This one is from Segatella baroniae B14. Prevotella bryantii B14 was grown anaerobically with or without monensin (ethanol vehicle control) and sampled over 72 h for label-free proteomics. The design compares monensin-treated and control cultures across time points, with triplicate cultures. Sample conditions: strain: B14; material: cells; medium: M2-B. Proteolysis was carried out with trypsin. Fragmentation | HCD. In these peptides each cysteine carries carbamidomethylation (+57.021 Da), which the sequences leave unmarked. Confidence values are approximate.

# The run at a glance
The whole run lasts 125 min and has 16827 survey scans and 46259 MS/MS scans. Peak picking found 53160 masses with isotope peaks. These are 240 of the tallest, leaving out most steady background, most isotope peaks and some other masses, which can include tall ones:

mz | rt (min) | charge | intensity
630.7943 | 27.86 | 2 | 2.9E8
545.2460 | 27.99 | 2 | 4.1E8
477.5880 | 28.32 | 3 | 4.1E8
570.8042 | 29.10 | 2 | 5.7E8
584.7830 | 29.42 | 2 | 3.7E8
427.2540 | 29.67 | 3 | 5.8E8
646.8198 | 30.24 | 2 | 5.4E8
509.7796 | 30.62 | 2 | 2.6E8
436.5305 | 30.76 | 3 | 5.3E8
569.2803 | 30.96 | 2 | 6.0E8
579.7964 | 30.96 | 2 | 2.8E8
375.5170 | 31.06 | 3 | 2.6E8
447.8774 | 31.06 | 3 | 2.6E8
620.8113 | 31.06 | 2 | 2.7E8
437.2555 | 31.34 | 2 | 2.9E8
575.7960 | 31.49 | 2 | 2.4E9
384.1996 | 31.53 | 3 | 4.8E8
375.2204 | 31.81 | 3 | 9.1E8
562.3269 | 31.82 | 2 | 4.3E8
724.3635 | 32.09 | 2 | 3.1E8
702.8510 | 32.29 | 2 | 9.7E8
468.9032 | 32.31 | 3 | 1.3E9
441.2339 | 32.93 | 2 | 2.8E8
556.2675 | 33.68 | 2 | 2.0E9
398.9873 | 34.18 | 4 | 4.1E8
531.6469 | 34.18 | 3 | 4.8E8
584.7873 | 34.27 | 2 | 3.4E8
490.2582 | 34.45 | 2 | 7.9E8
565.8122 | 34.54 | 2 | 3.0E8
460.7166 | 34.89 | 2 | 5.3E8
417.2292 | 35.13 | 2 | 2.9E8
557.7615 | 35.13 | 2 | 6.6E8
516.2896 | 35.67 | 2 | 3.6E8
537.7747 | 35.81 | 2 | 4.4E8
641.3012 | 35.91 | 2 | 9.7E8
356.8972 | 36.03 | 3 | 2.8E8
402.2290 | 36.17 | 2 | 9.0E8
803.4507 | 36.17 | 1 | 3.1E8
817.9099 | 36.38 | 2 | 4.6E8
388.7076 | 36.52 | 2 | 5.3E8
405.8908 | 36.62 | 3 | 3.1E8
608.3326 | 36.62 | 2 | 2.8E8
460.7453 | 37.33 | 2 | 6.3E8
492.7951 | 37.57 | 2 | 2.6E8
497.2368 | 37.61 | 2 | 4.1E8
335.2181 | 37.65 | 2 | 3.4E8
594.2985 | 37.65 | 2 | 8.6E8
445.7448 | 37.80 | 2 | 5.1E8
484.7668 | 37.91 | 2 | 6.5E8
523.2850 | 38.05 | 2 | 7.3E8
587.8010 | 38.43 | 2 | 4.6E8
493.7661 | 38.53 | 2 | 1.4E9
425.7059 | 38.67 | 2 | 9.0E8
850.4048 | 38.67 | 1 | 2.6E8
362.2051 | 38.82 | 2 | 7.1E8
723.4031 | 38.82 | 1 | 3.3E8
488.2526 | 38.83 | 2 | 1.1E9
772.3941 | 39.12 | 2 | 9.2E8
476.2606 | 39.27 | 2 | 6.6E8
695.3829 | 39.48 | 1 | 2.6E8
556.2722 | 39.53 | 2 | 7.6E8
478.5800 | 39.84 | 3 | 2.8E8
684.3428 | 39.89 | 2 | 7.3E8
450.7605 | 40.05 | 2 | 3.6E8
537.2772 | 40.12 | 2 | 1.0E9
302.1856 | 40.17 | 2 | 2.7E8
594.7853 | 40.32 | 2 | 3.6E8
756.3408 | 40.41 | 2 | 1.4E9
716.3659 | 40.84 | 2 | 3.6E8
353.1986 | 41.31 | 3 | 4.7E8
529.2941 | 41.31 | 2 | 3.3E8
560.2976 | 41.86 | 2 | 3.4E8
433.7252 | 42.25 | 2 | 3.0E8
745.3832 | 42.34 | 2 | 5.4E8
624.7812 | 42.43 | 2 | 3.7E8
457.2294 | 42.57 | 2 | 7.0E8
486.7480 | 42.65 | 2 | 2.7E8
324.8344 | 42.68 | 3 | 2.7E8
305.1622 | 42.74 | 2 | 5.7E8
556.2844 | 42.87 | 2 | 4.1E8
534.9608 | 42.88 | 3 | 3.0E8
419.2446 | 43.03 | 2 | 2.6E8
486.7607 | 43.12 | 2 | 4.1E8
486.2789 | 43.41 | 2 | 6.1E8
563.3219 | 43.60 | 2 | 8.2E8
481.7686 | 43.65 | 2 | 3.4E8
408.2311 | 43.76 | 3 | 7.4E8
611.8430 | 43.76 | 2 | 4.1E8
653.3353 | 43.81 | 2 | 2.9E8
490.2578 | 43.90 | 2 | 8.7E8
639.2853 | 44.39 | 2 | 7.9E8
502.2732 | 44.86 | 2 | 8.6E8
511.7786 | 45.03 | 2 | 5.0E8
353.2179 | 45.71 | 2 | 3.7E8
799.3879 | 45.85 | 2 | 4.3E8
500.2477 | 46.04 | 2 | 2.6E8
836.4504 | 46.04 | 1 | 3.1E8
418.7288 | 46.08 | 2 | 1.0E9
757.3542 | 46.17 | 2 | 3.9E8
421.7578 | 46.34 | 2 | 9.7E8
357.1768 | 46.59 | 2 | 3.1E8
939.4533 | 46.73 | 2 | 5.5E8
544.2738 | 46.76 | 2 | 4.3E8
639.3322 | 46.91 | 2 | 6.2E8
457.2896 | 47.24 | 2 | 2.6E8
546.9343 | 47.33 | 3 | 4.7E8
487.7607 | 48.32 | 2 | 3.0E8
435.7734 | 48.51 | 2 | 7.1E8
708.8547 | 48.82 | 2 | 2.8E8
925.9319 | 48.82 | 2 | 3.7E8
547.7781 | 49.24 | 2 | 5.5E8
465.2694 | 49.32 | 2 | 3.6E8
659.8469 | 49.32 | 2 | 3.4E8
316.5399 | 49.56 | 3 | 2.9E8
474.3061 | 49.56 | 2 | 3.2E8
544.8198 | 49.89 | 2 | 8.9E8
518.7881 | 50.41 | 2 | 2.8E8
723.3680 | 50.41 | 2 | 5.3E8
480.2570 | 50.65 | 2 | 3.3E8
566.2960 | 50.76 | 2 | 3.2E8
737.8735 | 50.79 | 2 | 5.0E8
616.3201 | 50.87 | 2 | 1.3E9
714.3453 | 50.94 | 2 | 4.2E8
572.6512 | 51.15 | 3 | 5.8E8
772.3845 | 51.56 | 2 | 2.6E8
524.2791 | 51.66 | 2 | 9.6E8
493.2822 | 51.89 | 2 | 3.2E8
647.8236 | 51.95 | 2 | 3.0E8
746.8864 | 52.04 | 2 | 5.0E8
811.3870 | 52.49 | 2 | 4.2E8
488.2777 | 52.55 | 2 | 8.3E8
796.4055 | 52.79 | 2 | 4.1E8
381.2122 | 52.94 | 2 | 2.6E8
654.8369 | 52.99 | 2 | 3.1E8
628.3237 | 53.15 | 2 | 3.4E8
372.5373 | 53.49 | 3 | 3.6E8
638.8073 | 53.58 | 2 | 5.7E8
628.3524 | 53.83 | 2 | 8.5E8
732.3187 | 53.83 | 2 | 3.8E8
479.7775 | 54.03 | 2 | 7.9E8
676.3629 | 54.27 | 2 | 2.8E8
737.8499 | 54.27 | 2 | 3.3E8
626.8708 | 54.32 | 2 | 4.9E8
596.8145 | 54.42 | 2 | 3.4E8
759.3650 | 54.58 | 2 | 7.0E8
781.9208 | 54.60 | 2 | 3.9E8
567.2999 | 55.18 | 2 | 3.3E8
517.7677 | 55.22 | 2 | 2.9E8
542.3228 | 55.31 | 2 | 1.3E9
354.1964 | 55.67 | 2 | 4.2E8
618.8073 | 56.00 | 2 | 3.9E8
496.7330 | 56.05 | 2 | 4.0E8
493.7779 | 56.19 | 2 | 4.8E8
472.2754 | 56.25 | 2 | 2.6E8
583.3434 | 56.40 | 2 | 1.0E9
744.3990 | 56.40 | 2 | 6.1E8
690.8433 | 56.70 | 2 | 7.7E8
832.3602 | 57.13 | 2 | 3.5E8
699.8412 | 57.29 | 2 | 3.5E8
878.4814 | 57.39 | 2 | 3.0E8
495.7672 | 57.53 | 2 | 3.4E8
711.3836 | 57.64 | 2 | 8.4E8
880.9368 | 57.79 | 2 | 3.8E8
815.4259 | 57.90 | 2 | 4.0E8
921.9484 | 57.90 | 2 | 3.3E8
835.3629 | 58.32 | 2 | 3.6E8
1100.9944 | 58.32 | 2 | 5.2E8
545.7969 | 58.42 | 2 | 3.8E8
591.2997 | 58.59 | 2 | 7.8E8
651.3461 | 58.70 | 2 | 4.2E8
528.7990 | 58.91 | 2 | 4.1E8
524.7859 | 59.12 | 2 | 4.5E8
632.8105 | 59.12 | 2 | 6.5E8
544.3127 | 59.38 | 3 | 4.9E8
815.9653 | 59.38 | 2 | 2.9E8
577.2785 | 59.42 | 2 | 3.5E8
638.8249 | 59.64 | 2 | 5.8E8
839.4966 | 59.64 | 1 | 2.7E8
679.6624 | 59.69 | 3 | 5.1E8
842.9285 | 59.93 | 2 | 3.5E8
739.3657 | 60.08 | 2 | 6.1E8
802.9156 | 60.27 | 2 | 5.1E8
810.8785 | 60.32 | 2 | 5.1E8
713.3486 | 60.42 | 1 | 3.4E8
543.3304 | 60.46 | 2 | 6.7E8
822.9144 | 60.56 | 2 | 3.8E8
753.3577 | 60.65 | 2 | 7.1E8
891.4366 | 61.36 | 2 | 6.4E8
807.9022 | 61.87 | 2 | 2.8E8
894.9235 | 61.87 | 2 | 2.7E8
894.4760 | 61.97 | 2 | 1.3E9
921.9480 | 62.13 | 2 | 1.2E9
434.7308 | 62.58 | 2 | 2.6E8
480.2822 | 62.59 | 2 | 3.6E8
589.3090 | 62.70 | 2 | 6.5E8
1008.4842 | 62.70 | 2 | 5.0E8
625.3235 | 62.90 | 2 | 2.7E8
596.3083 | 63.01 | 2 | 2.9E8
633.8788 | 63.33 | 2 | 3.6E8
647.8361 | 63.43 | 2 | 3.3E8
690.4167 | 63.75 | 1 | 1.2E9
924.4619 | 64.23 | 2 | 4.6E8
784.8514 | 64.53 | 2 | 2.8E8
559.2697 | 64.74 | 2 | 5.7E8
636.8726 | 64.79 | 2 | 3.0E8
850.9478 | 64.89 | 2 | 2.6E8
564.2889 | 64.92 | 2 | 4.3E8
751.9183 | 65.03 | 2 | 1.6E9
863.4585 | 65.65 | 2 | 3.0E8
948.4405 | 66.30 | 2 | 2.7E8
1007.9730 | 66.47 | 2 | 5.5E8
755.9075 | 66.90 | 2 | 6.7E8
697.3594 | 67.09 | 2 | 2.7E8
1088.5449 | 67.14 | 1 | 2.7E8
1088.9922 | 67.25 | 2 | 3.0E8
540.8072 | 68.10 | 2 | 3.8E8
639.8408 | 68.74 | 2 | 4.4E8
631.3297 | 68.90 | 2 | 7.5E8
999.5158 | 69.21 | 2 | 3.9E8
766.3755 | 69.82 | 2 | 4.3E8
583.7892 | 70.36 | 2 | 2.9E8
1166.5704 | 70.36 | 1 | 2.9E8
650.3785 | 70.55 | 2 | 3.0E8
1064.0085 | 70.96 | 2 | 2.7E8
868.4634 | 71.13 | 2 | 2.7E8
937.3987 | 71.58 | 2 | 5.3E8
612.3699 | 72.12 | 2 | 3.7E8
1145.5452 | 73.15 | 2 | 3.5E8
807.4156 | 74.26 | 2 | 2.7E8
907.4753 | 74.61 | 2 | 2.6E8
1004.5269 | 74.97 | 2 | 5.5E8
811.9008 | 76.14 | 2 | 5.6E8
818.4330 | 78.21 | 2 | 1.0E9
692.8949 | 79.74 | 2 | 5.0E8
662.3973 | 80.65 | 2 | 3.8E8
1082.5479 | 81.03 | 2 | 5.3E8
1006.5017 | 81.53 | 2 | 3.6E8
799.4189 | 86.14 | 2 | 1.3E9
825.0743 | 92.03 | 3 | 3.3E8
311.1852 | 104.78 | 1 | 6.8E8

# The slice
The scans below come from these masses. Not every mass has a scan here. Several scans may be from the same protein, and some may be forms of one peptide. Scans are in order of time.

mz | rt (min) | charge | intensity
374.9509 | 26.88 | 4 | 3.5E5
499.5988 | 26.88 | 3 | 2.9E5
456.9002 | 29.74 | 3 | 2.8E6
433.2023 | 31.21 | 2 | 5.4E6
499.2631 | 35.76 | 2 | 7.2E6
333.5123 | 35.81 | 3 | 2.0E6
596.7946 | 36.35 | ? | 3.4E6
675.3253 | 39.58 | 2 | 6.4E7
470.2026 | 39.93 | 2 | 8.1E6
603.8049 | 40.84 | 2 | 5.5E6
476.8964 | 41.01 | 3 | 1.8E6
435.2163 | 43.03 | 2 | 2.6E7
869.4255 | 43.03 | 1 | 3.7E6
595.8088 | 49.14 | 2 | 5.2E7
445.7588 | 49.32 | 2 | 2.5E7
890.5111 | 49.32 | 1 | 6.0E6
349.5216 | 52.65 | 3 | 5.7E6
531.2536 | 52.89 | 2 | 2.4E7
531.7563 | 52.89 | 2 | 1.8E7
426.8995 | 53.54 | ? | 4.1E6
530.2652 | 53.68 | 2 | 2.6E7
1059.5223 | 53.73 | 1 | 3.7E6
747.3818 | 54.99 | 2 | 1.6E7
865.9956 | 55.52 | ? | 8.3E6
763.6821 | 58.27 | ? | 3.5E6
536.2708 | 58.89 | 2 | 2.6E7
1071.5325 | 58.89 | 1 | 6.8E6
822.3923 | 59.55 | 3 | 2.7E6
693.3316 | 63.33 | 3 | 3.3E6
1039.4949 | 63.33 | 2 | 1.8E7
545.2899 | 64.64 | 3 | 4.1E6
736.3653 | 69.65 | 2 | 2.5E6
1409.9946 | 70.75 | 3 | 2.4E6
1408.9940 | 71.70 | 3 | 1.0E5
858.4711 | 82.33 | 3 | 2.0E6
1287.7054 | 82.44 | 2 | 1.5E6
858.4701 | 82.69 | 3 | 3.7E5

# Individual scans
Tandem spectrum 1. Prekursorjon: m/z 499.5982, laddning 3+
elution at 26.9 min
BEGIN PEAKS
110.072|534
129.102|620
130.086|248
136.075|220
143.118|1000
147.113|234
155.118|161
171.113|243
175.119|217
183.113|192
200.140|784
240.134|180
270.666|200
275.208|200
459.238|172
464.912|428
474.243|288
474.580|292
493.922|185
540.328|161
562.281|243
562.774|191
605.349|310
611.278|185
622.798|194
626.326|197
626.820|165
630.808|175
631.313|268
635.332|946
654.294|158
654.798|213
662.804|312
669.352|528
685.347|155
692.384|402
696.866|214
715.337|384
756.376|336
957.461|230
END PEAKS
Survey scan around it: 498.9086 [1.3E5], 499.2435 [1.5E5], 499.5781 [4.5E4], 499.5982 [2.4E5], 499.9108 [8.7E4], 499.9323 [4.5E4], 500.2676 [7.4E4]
Best hit: NISREDLEHQKK
Reliability: 90%
Ion assignments: imm(H) 110.07 | y1-H2O 129.10 | y1-NH3 130.09 | y1 147.11 | a2 200.14 | y4++ 270.67 | y2 275.21 | parent-NH3+++ 493.92 | y4 540.33 | y10-H2O++ 626.33 | y10-NH3++ 626.82 | y10++ 635.33 | b6 715.34 | b8 957.46

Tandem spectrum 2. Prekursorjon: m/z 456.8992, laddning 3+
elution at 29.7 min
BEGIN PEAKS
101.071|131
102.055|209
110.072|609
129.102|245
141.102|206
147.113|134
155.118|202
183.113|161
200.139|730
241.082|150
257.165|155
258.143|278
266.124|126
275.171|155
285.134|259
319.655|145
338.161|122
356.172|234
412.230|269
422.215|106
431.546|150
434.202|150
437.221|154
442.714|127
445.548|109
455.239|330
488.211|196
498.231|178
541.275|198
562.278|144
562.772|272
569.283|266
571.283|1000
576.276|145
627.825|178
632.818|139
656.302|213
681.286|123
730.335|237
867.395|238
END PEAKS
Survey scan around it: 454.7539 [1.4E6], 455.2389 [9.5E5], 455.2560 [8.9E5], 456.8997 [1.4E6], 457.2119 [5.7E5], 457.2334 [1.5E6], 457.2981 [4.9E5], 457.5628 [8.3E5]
Against scan 1, the neutral mass is about 128.10 Da lighter. Recurring here: that scan's y1. Moved by the same mass, divided by the ion's charge: that scan's y4 to 412.23 (y3 here), y10++ to 571.28 (y9++ here).
Best hit: NISREDLEHQK
Reliability: 99%
Ion assignments: imm(Q) 101.07 | imm(E) 102.06 | imm(H) 110.07 | y1-H2O 129.10 | y1 147.11 | a2 200.14 | y2-NH3 258.14 | HQ internal 266.12 | y2 275.17 | y3 412.23 | SRED internal 488.21 | y4 541.28 | y9-H2O++ 562.28 | y9-NH3++ 562.77 | y9++ 571.28 | y10++ 627.83

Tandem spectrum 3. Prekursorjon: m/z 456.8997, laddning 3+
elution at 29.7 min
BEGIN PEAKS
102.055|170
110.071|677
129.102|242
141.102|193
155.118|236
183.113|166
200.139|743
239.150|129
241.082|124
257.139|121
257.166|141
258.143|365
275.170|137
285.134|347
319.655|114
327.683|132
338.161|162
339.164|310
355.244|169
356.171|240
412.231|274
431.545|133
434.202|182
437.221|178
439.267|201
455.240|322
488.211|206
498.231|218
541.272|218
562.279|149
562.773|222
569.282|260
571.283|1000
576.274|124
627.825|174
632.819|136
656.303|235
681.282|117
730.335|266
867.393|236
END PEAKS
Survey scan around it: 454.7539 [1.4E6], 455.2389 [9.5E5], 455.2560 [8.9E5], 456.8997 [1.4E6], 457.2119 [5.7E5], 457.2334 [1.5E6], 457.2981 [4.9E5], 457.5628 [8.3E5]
Same precursor as scan 2 and at about the same time. The peaks in common include scan 2's y2, y3, y4, y9++ and y10++.
Best hit: NISREDLEHQK
Reliability: 99%
Ion assignments: imm(E) 102.06 | imm(H) 110.07 | y1-H2O 129.10 | a2 200.14 | y2-NH3 258.14 | y2 275.17 | y5++ 327.68 | y3 412.23 | SRED internal 488.21 | y4 541.27 | y9-H2O++ 562.28 | y9-NH3++ 562.77 | y9++ 571.28 | y10++ 627.83

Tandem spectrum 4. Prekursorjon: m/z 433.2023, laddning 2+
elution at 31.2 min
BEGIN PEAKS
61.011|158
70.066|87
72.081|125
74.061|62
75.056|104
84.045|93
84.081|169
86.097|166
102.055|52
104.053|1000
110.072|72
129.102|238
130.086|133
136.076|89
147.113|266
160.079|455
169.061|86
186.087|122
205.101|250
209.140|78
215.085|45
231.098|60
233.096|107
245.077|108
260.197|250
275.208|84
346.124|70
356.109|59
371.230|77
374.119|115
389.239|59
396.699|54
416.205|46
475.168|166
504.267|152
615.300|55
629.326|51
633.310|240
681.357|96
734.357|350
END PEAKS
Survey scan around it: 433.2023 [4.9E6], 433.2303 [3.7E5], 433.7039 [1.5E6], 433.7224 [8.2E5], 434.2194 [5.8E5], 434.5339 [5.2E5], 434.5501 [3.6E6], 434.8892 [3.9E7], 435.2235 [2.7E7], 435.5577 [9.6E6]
Best hit: MTEDEIK
Reliability: 99%
Ion assignments: imm(T) 74.06 | imm(E-H2O) 84.05 | imm(K-NH3) 84.08 | imm(L/I) 86.10 | imm(E) 102.06 | imm(M) 104.05 | y1-H2O 129.10 | y1-NH3 130.09 | y1 147.11 | a2 205.10 | b2-H2O 215.09 | TE internal 231.10 | b2 233.10 | ED internal 245.08 | y2 260.20 | TED internal 346.12 | EDE-H2O internal 356.11 | y3-H2O 371.23 | EDE internal 374.12 | y3 389.24 | TEDE internal 475.17 | y4 504.27 | y5-H2O 615.30 | y5 633.31 | y6 734.36

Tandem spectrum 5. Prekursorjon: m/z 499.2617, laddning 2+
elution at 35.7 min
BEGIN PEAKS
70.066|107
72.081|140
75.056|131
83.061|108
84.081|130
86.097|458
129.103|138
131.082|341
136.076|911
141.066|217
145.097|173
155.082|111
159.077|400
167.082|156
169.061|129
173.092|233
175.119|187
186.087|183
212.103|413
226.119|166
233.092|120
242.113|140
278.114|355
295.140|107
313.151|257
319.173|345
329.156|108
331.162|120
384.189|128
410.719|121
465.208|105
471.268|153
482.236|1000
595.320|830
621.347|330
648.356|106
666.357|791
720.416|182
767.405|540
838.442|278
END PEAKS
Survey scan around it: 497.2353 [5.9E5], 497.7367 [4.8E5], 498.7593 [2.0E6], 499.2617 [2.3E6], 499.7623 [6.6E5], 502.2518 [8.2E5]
Best hit: YNVGFNRK
Reliability: 35%
Ion assignments: imm(V) 72.08 | imm(K-NH3) 84.08 | y1-H2O 129.10 | imm(Y) 136.08 | b2 278.11 | y5 621.35 | y6 720.42

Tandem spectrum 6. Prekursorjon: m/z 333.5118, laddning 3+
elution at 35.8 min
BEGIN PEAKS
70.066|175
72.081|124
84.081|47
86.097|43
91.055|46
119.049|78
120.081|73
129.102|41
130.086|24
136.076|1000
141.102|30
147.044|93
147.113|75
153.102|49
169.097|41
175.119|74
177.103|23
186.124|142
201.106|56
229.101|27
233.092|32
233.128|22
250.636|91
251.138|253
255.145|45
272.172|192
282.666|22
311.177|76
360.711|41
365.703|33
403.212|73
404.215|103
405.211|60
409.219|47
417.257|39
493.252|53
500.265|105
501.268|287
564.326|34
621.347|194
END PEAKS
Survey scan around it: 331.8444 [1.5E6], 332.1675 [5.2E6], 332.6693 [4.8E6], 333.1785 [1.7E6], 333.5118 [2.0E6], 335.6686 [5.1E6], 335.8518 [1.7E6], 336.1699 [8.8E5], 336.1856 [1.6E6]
Best hit: YNVGFNRK selected as M+1
Reliability: 98%
Ion assignments: imm(V) 72.08 | imm(K-NH3) 84.08 | imm(F) 120.08 | y1-H2O 129.10 | y1-NH3 130.09 | imm(Y) 136.08 | y1 147.11 | y4++ 282.67 | y5++ 311.18 | y6++ 360.71 | y7-NH3++ 409.22 | y3 417.26 | y4 564.33 | y5 621.35

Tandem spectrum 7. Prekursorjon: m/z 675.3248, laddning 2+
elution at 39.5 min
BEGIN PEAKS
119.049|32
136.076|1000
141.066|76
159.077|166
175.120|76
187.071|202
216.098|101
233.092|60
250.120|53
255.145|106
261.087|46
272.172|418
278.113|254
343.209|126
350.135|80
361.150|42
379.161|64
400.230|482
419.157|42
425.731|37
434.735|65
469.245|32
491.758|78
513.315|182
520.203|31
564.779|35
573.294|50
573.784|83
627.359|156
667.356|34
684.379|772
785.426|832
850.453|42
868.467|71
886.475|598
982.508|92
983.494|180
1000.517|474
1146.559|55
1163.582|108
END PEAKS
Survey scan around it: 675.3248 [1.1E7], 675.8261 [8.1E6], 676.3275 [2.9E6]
Best hit: GEYNTTGNLGAPR
Reliability: 99%
Ion assignments: imm(Y) 136.08 | a2 159.08 | y1 175.12 | b2 187.07 | NT internal 216.10 | YN-CO internal 250.12 | y2-NH3 255.15 | y2 272.17 | YN internal 278.11 | y3 343.21 | b3 350.14 | YNT-H2O internal 361.15 | YNT internal 379.16 | y4 400.23 | y9-H2O++ 434.74 | y10-H2O++ 491.76 | y5 513.32 | y11-H2O++ 573.29 | y11-NH3++ 573.78 | y6 627.36 | y7-NH3 667.36 | y7 684.38 | y8 785.43 | y9-H2O 868.47 | y9 886.48 | y10-H2O 982.51 | y10-NH3 983.49 | y10 1000.52 | y11-NH3 1146.56 | y11 1163.58

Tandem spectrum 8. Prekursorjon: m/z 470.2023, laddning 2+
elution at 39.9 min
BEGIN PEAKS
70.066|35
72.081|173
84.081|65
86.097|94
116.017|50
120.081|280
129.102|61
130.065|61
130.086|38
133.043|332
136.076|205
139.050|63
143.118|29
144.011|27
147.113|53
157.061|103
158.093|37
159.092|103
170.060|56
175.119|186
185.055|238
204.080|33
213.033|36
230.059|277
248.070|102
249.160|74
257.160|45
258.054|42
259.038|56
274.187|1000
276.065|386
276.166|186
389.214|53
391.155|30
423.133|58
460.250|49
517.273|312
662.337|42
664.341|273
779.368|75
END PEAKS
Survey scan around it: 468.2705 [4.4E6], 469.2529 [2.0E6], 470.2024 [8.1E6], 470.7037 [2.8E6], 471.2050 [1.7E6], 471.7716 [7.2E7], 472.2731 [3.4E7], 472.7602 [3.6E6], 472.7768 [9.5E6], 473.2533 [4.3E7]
Best hit: CDFGADVR
Reliability: 99%
Ion assignments: imm(V) 72.08 | imm(F) 120.08 | a1 133.04 | y1-NH3 158.09 | y1 175.12 | a2 248.07 | y2-NH3 257.16 | b2-H2O 258.05 | y2 274.19 | b2 276.07 | y3 389.21 | b3 423.13 | y4 460.25 | y5 517.27 | y6 664.34 | y7 779.37

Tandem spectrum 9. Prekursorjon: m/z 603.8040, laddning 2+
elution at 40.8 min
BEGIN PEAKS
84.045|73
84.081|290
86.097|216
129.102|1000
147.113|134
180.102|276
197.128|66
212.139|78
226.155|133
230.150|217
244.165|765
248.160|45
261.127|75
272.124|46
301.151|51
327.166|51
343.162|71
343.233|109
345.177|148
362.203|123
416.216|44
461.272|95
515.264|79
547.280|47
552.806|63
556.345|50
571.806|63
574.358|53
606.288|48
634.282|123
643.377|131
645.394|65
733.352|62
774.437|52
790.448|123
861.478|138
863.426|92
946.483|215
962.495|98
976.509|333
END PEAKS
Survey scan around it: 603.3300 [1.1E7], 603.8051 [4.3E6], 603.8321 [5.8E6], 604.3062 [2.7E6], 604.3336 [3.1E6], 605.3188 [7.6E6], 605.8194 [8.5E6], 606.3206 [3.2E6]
Best hit: IM(ox)GDEALVNTK
Reliability: 99%
Ion assignments: imm(E-H2O) 84.05 | imm(K-NH3) 84.08 | imm(L/I) 86.10 | y1-H2O 129.10 | y1 147.11 | b2-CH4SO 197.13 | y2-H2O 230.15 | y2 248.16 | b2 261.13 | y3-NH3 345.18 | y3 362.20 | y4 461.27 | y5-H2O 556.35 | parent-CH4SO++ 571.81 | y5 574.36 | y6 645.39 | y7 774.44 | y9 946.48
Another precursor seems to contribute: TKDAFSGGVVPK/2 at m/z 603.33, with y2 244.17 | y3 343.23 | b4 416.22 | y7 643.38 | y8 790.45 | y9 861.48 | b9 863.43 | b10 962.50 | y10 976.51

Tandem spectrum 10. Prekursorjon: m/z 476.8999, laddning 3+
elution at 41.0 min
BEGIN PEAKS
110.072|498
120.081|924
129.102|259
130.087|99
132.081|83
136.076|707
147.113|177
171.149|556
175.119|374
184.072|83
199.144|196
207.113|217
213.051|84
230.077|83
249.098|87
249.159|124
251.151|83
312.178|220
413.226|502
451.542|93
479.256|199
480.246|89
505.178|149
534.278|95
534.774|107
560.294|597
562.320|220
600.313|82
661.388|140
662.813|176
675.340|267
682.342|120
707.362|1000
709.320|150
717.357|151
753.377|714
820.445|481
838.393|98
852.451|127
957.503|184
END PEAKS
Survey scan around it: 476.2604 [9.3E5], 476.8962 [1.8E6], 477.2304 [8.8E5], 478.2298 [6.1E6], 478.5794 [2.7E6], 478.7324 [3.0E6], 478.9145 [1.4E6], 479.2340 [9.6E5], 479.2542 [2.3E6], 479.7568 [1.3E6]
Best hit: NDNQHIFFTHR
Reliability: 90%
Ion assignments: imm(H) 110.07 | imm(F) 120.08 | y1 175.12 | y3++ 207.11 | b2-NH3 213.05 | b2 230.08 | HI internal 251.15 | y2 312.18 | y3 413.23 | y7++ 479.26 | y8-H2O++ 534.28 | y8-NH3++ 534.77 | y4 560.29 | y9++ 600.31 | y5 707.36 | y6 820.45 | y7 957.50

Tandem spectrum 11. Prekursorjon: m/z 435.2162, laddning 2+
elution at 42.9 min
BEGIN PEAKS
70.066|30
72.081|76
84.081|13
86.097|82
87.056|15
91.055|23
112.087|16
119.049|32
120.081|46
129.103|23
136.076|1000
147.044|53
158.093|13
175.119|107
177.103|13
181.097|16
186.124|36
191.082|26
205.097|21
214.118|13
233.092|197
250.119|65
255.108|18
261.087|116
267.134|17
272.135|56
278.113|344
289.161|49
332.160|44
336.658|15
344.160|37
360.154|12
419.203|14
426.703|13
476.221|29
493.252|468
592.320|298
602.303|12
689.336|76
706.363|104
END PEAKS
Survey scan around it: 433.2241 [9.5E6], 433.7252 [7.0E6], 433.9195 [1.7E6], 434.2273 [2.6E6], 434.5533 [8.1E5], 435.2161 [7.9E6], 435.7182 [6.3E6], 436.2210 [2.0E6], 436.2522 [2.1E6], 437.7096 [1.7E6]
Best hit: YNVGFNR
Reliability: 99%
Ion assignments: imm(V) 72.08 | imm(N) 87.06 | imm(R-NH3) 112.09 | imm(F) 120.08 | imm(Y) 136.08 | y1-NH3 158.09 | y1 175.12 | GF-CO internal 177.10 | NV-CO internal 186.12 | GF internal 205.10 | NV internal 214.12 | a2 250.12 | b2-NH3 261.09 | y2-NH3 272.14 | b2 278.11 | y2 289.16 | b3-NH3 360.15 | y3-NH3 419.20 | parent-NH3++ 426.70 | y4-NH3 476.22 | y4 493.25 | y5 592.32 | y6-NH3 689.34 | y6 706.36

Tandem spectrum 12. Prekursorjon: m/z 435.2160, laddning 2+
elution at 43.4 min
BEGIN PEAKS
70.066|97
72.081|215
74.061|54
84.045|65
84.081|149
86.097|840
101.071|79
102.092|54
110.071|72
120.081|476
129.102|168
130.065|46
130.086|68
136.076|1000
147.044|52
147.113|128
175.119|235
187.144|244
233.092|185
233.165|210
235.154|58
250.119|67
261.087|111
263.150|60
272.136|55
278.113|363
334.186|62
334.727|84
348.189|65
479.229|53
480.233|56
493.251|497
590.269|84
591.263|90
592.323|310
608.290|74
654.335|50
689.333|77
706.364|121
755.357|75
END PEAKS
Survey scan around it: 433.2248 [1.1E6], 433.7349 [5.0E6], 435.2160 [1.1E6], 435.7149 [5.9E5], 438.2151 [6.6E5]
The same precursor as scan 11 and at about the same time. Recurring here: that scan's b2, y1, y4, y5 and y6.
Best hit: YNVGFNR
Reliability: 99%
Ion assignments: imm(V) 72.08 | imm(F) 120.08 | imm(Y) 136.08 | y1 175.12 | a2 250.12 | b2-NH3 261.09 | y2-NH3 272.14 | b2 278.11 | y4 493.25 | y5 592.32 | y6-NH3 689.33 | y6 706.36

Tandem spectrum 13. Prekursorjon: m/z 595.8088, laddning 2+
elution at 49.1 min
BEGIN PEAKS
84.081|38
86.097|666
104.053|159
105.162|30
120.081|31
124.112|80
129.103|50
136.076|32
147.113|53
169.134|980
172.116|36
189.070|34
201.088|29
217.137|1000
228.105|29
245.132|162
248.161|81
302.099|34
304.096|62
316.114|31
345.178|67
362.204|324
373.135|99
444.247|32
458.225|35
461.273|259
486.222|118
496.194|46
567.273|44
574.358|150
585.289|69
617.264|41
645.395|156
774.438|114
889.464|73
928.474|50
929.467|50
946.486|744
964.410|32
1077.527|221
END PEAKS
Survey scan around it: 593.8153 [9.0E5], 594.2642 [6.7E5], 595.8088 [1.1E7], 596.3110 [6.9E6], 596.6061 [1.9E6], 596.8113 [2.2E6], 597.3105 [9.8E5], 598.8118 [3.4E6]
Relative to scan 9, this peptide measures about 15.99 Da lighter. Shared peaks include scan 9's y1, y2, y3, y4, y5, y6, y7 and y9. Shifted by that mass: scan 9's b2 to 245.13.
Best hit: IMGDEALVNTK
Reliability: 99%
Ion assignments: imm(K-NH3) 84.08 | imm(L/I) 86.10 | imm(M) 104.05 | y1-H2O 129.10 | y1 147.11 | MG internal 189.07 | EA internal 201.09 | a2 217.14 | b2 245.13 | y2 248.16 | GDE internal 302.10 | MGD internal 304.10 | DEA internal 316.11 | y3-NH3 345.18 | y3 362.20 | GDEA internal 373.14 | y4-NH3 444.25 | y4 461.27 | y5 574.36 | b6 617.26 | y6 645.40 | y7 774.44 | y8 889.46 | y9-H2O 928.47 | y9-NH3 929.47 | y9 946.49 | y10 1077.53

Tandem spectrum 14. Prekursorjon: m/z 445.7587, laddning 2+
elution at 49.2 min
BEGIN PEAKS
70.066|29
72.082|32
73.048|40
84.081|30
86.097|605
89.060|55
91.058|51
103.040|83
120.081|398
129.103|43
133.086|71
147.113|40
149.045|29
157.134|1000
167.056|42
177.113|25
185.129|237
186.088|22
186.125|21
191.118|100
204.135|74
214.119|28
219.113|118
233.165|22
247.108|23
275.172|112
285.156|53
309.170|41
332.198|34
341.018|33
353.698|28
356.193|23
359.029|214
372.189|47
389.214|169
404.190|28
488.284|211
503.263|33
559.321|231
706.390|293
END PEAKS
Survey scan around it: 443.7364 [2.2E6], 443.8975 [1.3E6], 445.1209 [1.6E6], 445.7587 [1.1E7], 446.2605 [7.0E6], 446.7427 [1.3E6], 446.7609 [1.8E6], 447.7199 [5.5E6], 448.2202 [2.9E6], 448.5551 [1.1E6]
Best hit: AIFAVNAGK
Reliability: 99%
Ion assignments: imm(V) 72.08 | imm(K-NH3) 84.08 | imm(L/I) 86.10 | imm(F) 120.08 | y1-H2O 129.10 | y1 147.11 | a2 157.13 | b2 185.13 | NA internal 186.09 | y2-H2O 186.13 | FA-CO internal 191.12 | y2 204.14 | VN internal 214.12 | FA internal 219.11 | y3 275.17 | AVN internal 285.16 | b3 332.20 | y7++ 353.70 | AVNA internal 356.19 | y4-NH3 372.19 | y4 389.21 | y5 488.28 | y6 559.32 | y7 706.39

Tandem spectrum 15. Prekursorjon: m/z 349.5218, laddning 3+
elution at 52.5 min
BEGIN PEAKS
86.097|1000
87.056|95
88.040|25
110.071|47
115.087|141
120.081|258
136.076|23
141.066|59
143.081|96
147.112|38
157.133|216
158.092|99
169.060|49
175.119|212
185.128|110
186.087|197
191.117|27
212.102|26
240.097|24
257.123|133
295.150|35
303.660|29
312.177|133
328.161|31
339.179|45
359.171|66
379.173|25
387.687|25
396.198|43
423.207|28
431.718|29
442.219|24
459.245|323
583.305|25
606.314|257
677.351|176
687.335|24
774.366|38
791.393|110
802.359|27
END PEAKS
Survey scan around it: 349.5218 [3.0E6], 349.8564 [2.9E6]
Best hit: LAANAFFHR
Reliability: 99%
Ion assignments: imm(L/I) 86.10 | imm(N) 87.06 | imm(H) 110.07 | AA-CO internal 115.09 | imm(F) 120.08 | AA internal 143.08 | a2 157.13 | y1-NH3 158.09 | y1 175.12 | b2 185.13 | AN internal 186.09 | AAN internal 257.12 | y2-NH3 295.15 | y4++ 303.66 | y2 312.18 | AANA internal 328.16 | y5++ 339.18 | y6-NH3++ 387.69 | y6++ 396.20 | y7-NH3++ 423.21 | y7++ 431.72 | y3-NH3 442.22 | y3 459.25 | y4 606.31 | y5 677.35 | y6-NH3 774.37 | y6 791.39

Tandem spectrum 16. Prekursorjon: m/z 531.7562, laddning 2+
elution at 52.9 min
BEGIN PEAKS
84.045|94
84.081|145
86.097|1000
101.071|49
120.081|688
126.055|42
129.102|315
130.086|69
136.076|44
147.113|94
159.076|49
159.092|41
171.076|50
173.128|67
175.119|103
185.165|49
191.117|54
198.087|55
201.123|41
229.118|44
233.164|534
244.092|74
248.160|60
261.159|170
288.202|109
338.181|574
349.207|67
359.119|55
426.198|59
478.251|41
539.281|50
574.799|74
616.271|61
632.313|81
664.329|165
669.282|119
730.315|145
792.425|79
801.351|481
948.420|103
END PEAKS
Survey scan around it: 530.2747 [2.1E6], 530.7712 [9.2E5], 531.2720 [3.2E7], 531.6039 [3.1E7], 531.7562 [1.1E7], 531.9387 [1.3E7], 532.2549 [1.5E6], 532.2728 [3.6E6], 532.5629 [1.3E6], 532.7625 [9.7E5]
Best hit: LFANYDYR selected as M+1
Reliability: 99%
Ion assignments: imm(L/I) 86.10 | imm(F) 120.08 | imm(Y) 136.08 | y1 175.12 | a2 233.16 | b2 261.16 | y2 338.18 | y4 616.27 | y5 730.32 | y6 801.35 | y7 948.42

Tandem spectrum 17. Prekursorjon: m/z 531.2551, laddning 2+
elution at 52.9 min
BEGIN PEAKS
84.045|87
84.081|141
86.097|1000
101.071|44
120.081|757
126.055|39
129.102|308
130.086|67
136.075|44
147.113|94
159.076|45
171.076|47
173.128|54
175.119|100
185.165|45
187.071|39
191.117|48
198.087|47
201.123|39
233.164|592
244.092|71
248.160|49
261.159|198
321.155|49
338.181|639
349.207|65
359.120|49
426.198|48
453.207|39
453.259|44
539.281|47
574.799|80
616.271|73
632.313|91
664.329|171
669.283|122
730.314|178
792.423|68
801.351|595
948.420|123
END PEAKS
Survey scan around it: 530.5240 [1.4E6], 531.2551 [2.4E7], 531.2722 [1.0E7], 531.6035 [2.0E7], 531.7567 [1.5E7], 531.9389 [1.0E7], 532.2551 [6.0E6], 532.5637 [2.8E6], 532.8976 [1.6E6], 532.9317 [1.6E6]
Best hit: LFANYDYR
Reliability: 99%
Ion assignments: imm(L/I) 86.10 | imm(F) 120.08 | imm(Y) 136.08 | y1 175.12 | a2 233.16 | b2 261.16 | y2-NH3 321.16 | y2 338.18 | y3 453.21 | y4 616.27 | y5 730.31 | y6 801.35 | y7 948.42

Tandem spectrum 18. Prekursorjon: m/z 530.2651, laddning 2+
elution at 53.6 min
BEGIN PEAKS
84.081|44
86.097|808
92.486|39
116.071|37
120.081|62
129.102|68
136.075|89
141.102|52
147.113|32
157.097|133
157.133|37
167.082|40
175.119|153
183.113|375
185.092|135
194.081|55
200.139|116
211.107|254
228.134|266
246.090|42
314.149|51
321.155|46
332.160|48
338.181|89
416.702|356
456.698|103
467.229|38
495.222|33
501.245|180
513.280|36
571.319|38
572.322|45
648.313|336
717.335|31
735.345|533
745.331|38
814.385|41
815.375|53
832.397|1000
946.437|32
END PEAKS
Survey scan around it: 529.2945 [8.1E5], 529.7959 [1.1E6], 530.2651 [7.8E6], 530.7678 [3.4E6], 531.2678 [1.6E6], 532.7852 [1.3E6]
Best hit: LNPSFYYR
Reliability: 99%
Ion assignments: imm(L/I) 86.10 | imm(F) 120.08 | imm(Y) 136.08 | PS-CO internal 157.10 | PS-H2O internal 167.08 | y1 175.12 | PS internal 185.09 | a2 200.14 | b2-NH3 211.11 | b2 228.13 | PSF-H2O internal 314.15 | y2-NH3 321.16 | PSF internal 332.16 | y2 338.18 | y6++ 416.70 | PSFY internal 495.22 | y3 501.25 | y4 648.31 | y5-H2O 717.34 | y5 735.35 | y6-H2O 814.39 | y6-NH3 815.38 | y6 832.40 | y7 946.44

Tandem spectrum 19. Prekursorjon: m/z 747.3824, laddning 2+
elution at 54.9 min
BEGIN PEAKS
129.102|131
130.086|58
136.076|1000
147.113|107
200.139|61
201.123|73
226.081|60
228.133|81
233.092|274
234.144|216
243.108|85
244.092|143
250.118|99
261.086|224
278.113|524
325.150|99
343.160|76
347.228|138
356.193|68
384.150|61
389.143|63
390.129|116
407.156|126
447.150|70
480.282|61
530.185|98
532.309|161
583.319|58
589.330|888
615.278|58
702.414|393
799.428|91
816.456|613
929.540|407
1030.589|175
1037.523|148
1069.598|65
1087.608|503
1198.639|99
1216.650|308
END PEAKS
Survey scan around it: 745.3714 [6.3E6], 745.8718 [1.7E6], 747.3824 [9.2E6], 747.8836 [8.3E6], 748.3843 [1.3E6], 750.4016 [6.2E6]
Best hit: YNEGTLNIGGQLSK
Reliability: 99%
Ion assignments: y1-H2O 129.10 | y1-NH3 130.09 | imm(Y) 136.08 | y1 147.11 | LN-CO internal 200.14 | LS internal 201.12 | NE-H2O internal 226.08 | LN internal 228.13 | y2 234.14 | GGQ internal 243.11 | NE internal 244.09 | a2 250.12 | b2-NH3 261.09 | b2 278.11 | y3 347.23 | IGGQ internal 356.19 | b3-H2O 389.14 | b3-NH3 390.13 | b3 407.16 | b4-NH3 447.15 | y5 532.31 | y6 589.33 | y7 702.41 | y8-NH3 799.43 | y8 816.46 | y9 929.54 | y10 1030.59 | y11-H2O 1069.60 | y11 1087.61 | y12-H2O 1198.64 | y12 1216.65

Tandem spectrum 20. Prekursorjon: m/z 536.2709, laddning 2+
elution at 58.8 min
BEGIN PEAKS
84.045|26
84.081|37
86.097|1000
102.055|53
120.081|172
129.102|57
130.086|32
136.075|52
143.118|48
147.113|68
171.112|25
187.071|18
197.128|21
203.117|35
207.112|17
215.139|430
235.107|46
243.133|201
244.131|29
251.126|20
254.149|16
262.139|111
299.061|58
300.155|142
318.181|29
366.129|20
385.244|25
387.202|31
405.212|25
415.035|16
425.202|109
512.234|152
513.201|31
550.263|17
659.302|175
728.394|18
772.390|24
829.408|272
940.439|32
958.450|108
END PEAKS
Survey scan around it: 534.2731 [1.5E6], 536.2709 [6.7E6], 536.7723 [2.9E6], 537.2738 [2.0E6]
Best hit: IEGIFSYDK
Reliability: 99%
Ion assignments: imm(E-H2O) 84.05 | imm(K-NH3) 84.08 | imm(L/I) 86.10 | imm(E) 102.06 | imm(F) 120.08 | y1-H2O 129.10 | y1-NH3 130.09 | imm(Y) 136.08 | GI-CO internal 143.12 | y1 147.11 | GI internal 171.11 | EG internal 187.07 | FS-CO internal 207.11 | a2 215.14 | FS internal 235.11 | b2 243.13 | y2-H2O 244.13 | y2 262.14 | b3 300.16 | GIF internal 318.18 | SYD internal 366.13 | GIFS internal 405.21 | y3 425.20 | y4 512.23 | FSYD internal 513.20 | y5 659.30 | y6 772.39 | y7 829.41 | y8-H2O 940.44 | y8 958.45

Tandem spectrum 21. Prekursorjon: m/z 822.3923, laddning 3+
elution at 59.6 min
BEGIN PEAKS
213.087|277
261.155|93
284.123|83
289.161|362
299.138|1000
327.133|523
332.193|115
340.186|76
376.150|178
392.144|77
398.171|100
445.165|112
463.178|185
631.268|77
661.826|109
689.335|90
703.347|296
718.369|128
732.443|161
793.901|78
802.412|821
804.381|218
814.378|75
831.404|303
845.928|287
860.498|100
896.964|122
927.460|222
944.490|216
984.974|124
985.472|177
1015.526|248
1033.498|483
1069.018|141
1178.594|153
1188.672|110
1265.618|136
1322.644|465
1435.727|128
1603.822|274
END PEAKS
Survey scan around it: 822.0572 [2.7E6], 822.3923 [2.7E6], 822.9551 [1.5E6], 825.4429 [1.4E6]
Best hit: YYAPDYSPALGSYAIQGNKDNR selected as M+2
Reliability: 99%
Ion assignments: PD internal 213.09 | APD internal 284.12 | y2 289.16 | a2 299.14 | b2 327.13 | PDY internal 376.15 | b3 398.17 | PDYS internal 463.18 | PDYSPA internal 631.27 | y12++ 661.83 | y19+++ 689.34 | y6 703.35 | y13++ 718.37 | y15-NH3++ 793.90 | y15++ 802.41 | y7-NH3 814.38 | y7 831.40 | y16++ 845.93 | y17++ 927.46 | y8 944.49 | y18++ 984.97 | y18++ 13C 985.47 | y9 1015.53 | y19++ 1033.50 | y20++ 1069.02 | y10 1178.59 | y11 1265.62 | y12 1322.64 | y13 1435.73 | y15 1603.82

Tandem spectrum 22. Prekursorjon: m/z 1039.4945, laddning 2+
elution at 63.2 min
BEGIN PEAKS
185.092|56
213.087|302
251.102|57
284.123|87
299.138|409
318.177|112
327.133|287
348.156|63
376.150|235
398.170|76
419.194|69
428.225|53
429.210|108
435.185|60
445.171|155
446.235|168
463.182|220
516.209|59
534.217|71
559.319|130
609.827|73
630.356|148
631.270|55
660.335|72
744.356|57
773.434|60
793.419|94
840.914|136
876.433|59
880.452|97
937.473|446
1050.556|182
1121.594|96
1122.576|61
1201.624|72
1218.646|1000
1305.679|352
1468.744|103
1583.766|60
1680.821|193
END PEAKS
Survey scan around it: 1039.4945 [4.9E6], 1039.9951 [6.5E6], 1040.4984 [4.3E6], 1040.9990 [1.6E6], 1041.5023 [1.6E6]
Best hit: YYAPDYSPALGSYAIQGNK
Reliability: 99%
Ion assignments: SP internal 185.09 | PD internal 213.09 | YS internal 251.10 | APD internal 284.12 | a2 299.14 | y3 318.18 | b2 327.13 | YSP internal 348.16 | PDY internal 376.15 | b3 398.17 | YSPA internal 419.19 | y4-H2O 428.23 | y4-NH3 429.21 | y4 446.24 | PDYS internal 463.18 | y5 559.32 | y12++ 609.83 | y6 630.36 | PDYSPA internal 631.27 | y7 793.42 | y16++ 840.91 | y17++ 876.43 | y8 880.45 | y9 937.47 | y10 1050.56 | y11 1121.59 | y12-NH3 1201.62 | y12 1218.65 | y13 1305.68 | y14 1468.74 | y15 1583.77 | y16 1680.82

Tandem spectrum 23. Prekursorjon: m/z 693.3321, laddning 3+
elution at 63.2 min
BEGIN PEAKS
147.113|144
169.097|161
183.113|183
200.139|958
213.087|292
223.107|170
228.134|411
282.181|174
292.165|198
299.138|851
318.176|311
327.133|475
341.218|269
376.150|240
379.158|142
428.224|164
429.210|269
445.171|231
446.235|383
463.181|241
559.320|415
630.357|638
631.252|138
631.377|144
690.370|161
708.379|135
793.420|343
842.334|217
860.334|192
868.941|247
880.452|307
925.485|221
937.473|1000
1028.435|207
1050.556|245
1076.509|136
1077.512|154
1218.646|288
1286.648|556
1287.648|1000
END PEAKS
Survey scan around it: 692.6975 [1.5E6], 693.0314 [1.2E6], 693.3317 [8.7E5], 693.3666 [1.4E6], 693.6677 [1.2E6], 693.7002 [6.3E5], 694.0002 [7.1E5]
Same neutral mass as scan 22, at another charge and at about the same time. Recurring here: scan 22's y4, y5, y6, y7, y8, y9, y10 and y12.
Best hit: YYAPDYSPALGSYAIQGNK
Reliability: 99%
Ion assignments: y1 147.11 | AP internal 169.10 | PD internal 213.09 | PAL internal 282.18 | a2 299.14 | y3 318.18 | b2 327.13 | PDY internal 376.15 | GSYA internal 379.16 | y4-H2O 428.22 | y4-NH3 429.21 | y4 446.24 | PDYS internal 463.18 | y5 559.32 | y6 630.36 | y7 793.42 | b7-H2O 842.33 | y8 880.45 | y9 937.47 | b9 1028.44 | y10 1050.56 | y12 1218.65

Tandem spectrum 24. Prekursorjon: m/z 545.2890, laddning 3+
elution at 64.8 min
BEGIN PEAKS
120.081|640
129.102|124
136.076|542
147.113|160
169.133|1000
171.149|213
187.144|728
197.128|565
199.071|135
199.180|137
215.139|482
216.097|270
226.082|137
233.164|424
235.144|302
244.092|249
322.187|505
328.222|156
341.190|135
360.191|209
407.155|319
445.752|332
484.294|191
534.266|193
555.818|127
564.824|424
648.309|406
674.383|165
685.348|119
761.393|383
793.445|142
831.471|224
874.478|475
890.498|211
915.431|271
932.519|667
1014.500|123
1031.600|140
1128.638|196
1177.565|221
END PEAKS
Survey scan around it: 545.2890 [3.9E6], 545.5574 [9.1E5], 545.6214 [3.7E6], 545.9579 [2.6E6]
Best hit: NEYVPVTSFIHTVK
Reliability: 99%
Ion assignments: imm(F) 120.08 | y1-H2O 129.10 | imm(Y) 136.08 | y1 147.11 | a2 216.10 | b2-H2O 226.08 | b2 244.09 | YVP internal 360.19 | b3 407.16 | y10-H2O++ 555.82 | y10++ 564.82 | y7 831.47 | y8 932.52 | y10 1128.64
Another precursor seems to contribute: FIPVYVTENMVGHK/3 at m/z 545.29, with y3 341.19 | y6 685.35 | y8 915.43 | y9 1014.50 | y10 1177.57

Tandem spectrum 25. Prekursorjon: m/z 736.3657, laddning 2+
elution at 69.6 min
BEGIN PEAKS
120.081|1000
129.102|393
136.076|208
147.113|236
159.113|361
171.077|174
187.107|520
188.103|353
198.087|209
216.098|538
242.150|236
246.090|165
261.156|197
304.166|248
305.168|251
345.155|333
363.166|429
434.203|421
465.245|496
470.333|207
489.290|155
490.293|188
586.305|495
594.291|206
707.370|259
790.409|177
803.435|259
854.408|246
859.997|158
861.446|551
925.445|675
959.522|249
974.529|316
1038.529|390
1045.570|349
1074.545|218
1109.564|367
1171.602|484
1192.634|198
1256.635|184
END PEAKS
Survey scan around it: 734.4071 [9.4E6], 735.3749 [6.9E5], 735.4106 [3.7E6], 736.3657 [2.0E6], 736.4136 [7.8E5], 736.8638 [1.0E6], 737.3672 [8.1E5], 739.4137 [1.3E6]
Best hit: NTFAIAM(ox)LEGFNK
Reliability: 99%
Ion assignments: imm(F) 120.08 | y1-H2O 129.10 | y1 147.11 | a2 188.10 | b2-H2O 198.09 | b2 216.10 | y2 261.16 | b3-H2O 345.16 | b3 363.17 | b4 434.20 | y4 465.25 | y5 594.29 | y6 707.37 | y7-CH4SO 790.41 | y7 854.41 | y8-CH4SO 861.45 | y8 925.45 | y9-CH4SO 974.53 | y9 1038.53 | y10-CH4SO 1045.57 | y10 1109.56 | y11-CH4SO 1192.63 | y11 1256.64

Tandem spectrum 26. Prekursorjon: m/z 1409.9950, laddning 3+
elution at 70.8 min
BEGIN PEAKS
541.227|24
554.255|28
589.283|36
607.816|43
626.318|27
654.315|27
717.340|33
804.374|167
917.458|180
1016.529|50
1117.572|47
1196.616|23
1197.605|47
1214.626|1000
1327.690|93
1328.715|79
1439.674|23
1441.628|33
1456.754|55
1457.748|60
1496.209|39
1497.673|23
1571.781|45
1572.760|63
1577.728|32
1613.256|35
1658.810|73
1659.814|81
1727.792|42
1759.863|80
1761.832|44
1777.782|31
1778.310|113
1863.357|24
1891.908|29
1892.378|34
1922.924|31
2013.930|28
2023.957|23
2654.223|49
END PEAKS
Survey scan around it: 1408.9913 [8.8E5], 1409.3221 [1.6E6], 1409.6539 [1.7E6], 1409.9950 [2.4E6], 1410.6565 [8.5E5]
Best hit: VTENGGITNDAYVTHPESQ(deam)STTYTSDEIPTVLSQNWNR selected as M+2
Reliability: 90%
Ion assignments: b6-NH3 541.23 | y4 589.28 | y10++ 607.82 | b7-NH3 654.32 | y5 717.34 | y6 804.37 | y7 917.46 | y8 1016.53 | y9 1117.57 | y10-H2O 1196.62 | y10-NH3 1197.61 | y10 1214.63 | y12 1456.75 | y12 13C 1457.75 | y26++ 1496.21 | b28-H2O++ 1497.67 | y13 1571.78 | y27++ 1577.73 | y28++ 1613.26 | y14 1658.81 | y14 13C 1659.81 | y30++ 1727.79 | y15 1759.86 | y31++ 1778.31 | y33++ 1863.36 | y16 1922.92 | y17 2023.96 | y23 2654.22

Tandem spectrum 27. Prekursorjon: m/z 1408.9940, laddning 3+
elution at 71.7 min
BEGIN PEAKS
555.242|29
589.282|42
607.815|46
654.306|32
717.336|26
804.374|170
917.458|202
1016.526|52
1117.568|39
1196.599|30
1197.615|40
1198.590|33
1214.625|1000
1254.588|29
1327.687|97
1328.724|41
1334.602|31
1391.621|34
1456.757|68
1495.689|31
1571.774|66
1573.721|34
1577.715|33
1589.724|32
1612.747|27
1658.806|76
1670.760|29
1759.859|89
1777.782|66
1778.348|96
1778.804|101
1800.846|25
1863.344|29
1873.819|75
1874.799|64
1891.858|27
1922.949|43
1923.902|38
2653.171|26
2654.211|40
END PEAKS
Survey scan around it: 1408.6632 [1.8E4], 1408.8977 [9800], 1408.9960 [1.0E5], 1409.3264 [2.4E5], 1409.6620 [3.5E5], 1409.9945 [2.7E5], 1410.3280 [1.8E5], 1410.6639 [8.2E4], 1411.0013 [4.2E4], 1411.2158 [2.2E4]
Best hit: VTENGGITNDAYVTHPESQSTTYTSDEIPTVLSQNWNR
Reliability: 90%
Ion assignments: y4 589.28 | y10++ 607.82 | b7-NH3 654.31 | y5 717.34 | y6 804.37 | y7 917.46 | y8 1016.53 | y9 1117.57 | y10-H2O 1196.60 | y10-NH3 1197.62 | y10 1214.63 | y11 1327.69 | b13 1334.60 | y12 1456.76 | y26++ 1495.69 | y13 1571.77 | y28++ 1612.75 | y14 1658.81 | y15 1759.86 | y16 1922.95 | b25 2654.21

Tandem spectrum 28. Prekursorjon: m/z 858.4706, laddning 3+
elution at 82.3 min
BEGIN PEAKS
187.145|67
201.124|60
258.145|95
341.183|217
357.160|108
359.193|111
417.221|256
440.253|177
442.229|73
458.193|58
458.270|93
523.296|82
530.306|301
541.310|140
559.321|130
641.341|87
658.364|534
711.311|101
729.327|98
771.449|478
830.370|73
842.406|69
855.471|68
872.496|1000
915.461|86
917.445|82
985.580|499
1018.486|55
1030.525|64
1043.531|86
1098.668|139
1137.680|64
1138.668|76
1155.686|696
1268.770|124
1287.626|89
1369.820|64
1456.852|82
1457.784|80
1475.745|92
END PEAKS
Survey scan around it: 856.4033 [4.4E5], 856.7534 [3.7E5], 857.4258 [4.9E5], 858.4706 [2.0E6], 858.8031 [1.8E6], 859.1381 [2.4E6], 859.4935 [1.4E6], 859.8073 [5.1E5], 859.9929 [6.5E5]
Best hit: TGVTVTPMQTTSTIGLLTLQLNQR
Reliability: 99%
Ion assignments: VT internal 201.12 | b3 258.15 | b4-H2O 341.18 | PMQ internal 357.16 | b4 359.19 | y3 417.22 | b5-H2O 440.25 | y4 530.31 | y5-NH3 641.34 | y5 658.36 | y6 771.45 | y7-NH3 855.47 | y7 872.50 | b9 915.46 | y8 985.58 | y9 1098.67 | y10-H2O 1137.68 | y10-NH3 1138.67 | y10 1155.69 | y11 1268.77 | b13-H2O 1287.63 | y12 1369.82 | y13 1456.85 | b15 1475.75

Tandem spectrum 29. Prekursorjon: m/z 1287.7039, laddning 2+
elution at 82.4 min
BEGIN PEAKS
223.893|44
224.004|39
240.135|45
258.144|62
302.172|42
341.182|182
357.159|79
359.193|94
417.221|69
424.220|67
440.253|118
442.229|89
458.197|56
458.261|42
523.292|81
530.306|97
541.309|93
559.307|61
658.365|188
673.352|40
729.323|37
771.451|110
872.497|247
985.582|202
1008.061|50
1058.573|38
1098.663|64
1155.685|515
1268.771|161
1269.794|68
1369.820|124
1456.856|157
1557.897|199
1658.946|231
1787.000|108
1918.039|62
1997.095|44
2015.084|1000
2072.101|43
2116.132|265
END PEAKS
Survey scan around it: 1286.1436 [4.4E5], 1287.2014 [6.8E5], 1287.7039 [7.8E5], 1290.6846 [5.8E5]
Best hit: TGVTVTPMQTTSTIGLLTLQLNQR selected as M+1
Reliability: 99%
Ion assignments: b3-H2O 240.14 | b3 258.14 | TVT internal 302.17 | b4-H2O 341.18 | PMQ internal 357.16 | b4 359.19 | y3 417.22 | b5-H2O 440.25 | b5 458.26 | y4 530.31 | b6 559.31 | y5 658.37 | y6 771.45 | y7 872.50 | y8 985.58 | y18++ 1008.06 | y19++ 1058.57 | y9 1098.66 | y10 1155.69 | y11 1268.77 | y12 1369.82 | y13 1456.86 | y14 1557.90 | y15 1658.95 | y16 1787.00 | y17 1918.04 | y18-H2O 1997.10 | y18 2015.08 | y19 2116.13

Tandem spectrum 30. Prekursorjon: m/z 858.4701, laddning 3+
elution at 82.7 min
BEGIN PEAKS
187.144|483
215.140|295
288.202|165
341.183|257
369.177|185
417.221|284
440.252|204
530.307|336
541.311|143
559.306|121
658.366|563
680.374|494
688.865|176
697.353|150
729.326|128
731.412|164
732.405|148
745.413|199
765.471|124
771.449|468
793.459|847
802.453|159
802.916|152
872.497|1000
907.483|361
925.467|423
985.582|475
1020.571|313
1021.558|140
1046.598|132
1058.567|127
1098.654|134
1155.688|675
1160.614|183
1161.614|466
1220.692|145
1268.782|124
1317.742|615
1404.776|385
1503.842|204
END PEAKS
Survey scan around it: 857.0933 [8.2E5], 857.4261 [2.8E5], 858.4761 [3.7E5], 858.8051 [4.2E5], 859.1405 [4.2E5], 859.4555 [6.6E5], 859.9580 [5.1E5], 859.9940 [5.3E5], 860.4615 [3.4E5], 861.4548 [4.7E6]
Same precursor as scan 28 and at about the same time. The peaks in common include scan 28's y3, y4, y5, y6, y7, y8, y10 and y11.
Best hit: TGVTVTPMQTTSTIGLLTLQLNQR
Reliability: 90%
Ion assignments: b4-H2O 341.18 | y3 417.22 | b5-H2O 440.25 | y4 530.31 | b6 559.31 | y5 658.37 | y6 771.45 | y7 872.50 | y8 985.58 | y10 1155.69 | y11 1268.78

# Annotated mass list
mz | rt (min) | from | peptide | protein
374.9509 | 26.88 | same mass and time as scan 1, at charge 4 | NISREDLEHQKK | Porin (D8DYZ0)
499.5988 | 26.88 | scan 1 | NISREDLEHQKK | Porin (D8DYZ0)
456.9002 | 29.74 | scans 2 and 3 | NISREDLEHQK | Porin (D8DYZ0)
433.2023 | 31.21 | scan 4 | MTEDEIK | Porin (D8DYZ0)
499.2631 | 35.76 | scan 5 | YNVGFNRK (only a guess) | Porin (D8DYZ0), if the peptide is right
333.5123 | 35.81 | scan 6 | YNVGFNRK selected as M+1 | Porin (D8DYZ0)
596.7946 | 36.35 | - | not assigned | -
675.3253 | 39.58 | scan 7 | GEYNTTGNLGAPR | Porin (D8DYZ0)
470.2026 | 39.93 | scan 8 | CDFGADVR | Porin (D8DYZ0)
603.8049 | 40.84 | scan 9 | IM(ox)GDEALVNTK | Porin (D8DYZ0)
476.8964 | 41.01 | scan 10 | NDNQHIFFTHR | Porin (D8DYZ0)
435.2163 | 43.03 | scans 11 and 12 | YNVGFNR | Porin (D8DYZ0)
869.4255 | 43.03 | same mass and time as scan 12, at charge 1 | YNVGFNR | Porin (D8DYZ0)
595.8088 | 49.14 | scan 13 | IMGDEALVNTK | Porin (D8DYZ0)
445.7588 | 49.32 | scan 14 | AIFAVNAGK | Porin (D8DYZ0)
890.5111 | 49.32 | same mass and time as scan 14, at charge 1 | AIFAVNAGK | Porin (D8DYZ0)
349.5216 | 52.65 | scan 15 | LAANAFFHR | Porin (D8DYZ0)
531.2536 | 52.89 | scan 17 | LFANYDYR | Porin (D8DYZ0)
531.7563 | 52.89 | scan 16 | LFANYDYR selected as M+1 | Porin (D8DYZ0)
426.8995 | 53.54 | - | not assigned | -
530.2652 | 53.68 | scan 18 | LNPSFYYR | Porin (D8DYZ0)
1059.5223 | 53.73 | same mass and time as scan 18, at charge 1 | LNPSFYYR | Porin (D8DYZ0)
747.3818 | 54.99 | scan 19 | YNEGTLNIGGQLSK | Porin (D8DYZ0)
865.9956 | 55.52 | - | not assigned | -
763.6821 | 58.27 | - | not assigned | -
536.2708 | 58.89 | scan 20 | IEGIFSYDK | Porin (D8DYZ0)
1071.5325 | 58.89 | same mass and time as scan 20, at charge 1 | IEGIFSYDK | Porin (D8DYZ0)
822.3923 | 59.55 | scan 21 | YYAPDYSPALGSYAIQGNKDNR selected as M+2 | Porin (D8DYZ0)
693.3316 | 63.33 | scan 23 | YYAPDYSPALGSYAIQGNK | Porin (D8DYZ0)
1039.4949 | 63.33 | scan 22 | YYAPDYSPALGSYAIQGNK | Porin (D8DYZ0)
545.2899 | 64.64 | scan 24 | NEYVPVTSFIHTVK | Porin (D8DYZ0)
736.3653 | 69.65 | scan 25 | NTFAIAM(ox)LEGFNK | Porin (D8DYZ0)
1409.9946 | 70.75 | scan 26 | VTENGGITNDAYVTHPESQ(deam)STTYTSDEIPTVLSQNWNR selected as M+2 | Porin (D8DYZ0)
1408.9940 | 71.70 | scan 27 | VTENGGITNDAYVTHPESQSTTYTSDEIPTVLSQNWNR | Porin (D8DYZ0)
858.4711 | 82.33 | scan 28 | TGVTVTPMQTTSTIGLLTLQLNQR | Porin (D8DYZ0)
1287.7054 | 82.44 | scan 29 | TGVTVTPMQTTSTIGLLTLQLNQR selected as M+1 | Porin (D8DYZ0)
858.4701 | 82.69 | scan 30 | TGVTVTPMQTTSTIGLLTLQLNQR | Porin (D8DYZ0)

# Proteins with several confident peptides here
- Scans 1, 2, 3, 4, 6, 7, 8, 9, 10, 11, 12, 13, 14, 15, 16, 17, 18, 19, 20, 21, 22, 23, 24, 25, 26, 27, 28, 29 and 30: 21 peptides of Porin (PBR_0518, D8DYZ0, Segatella baroniae). These scans cover residues 11-23, 82-90, 141-197, 200-206, 237-248, 258-268, 303-316, 360-372, 380-387, 402-415, 458-474, 498-506, 537-560, 606-613 and 618-639 of its 699 residues. Scan 5 may belong here too.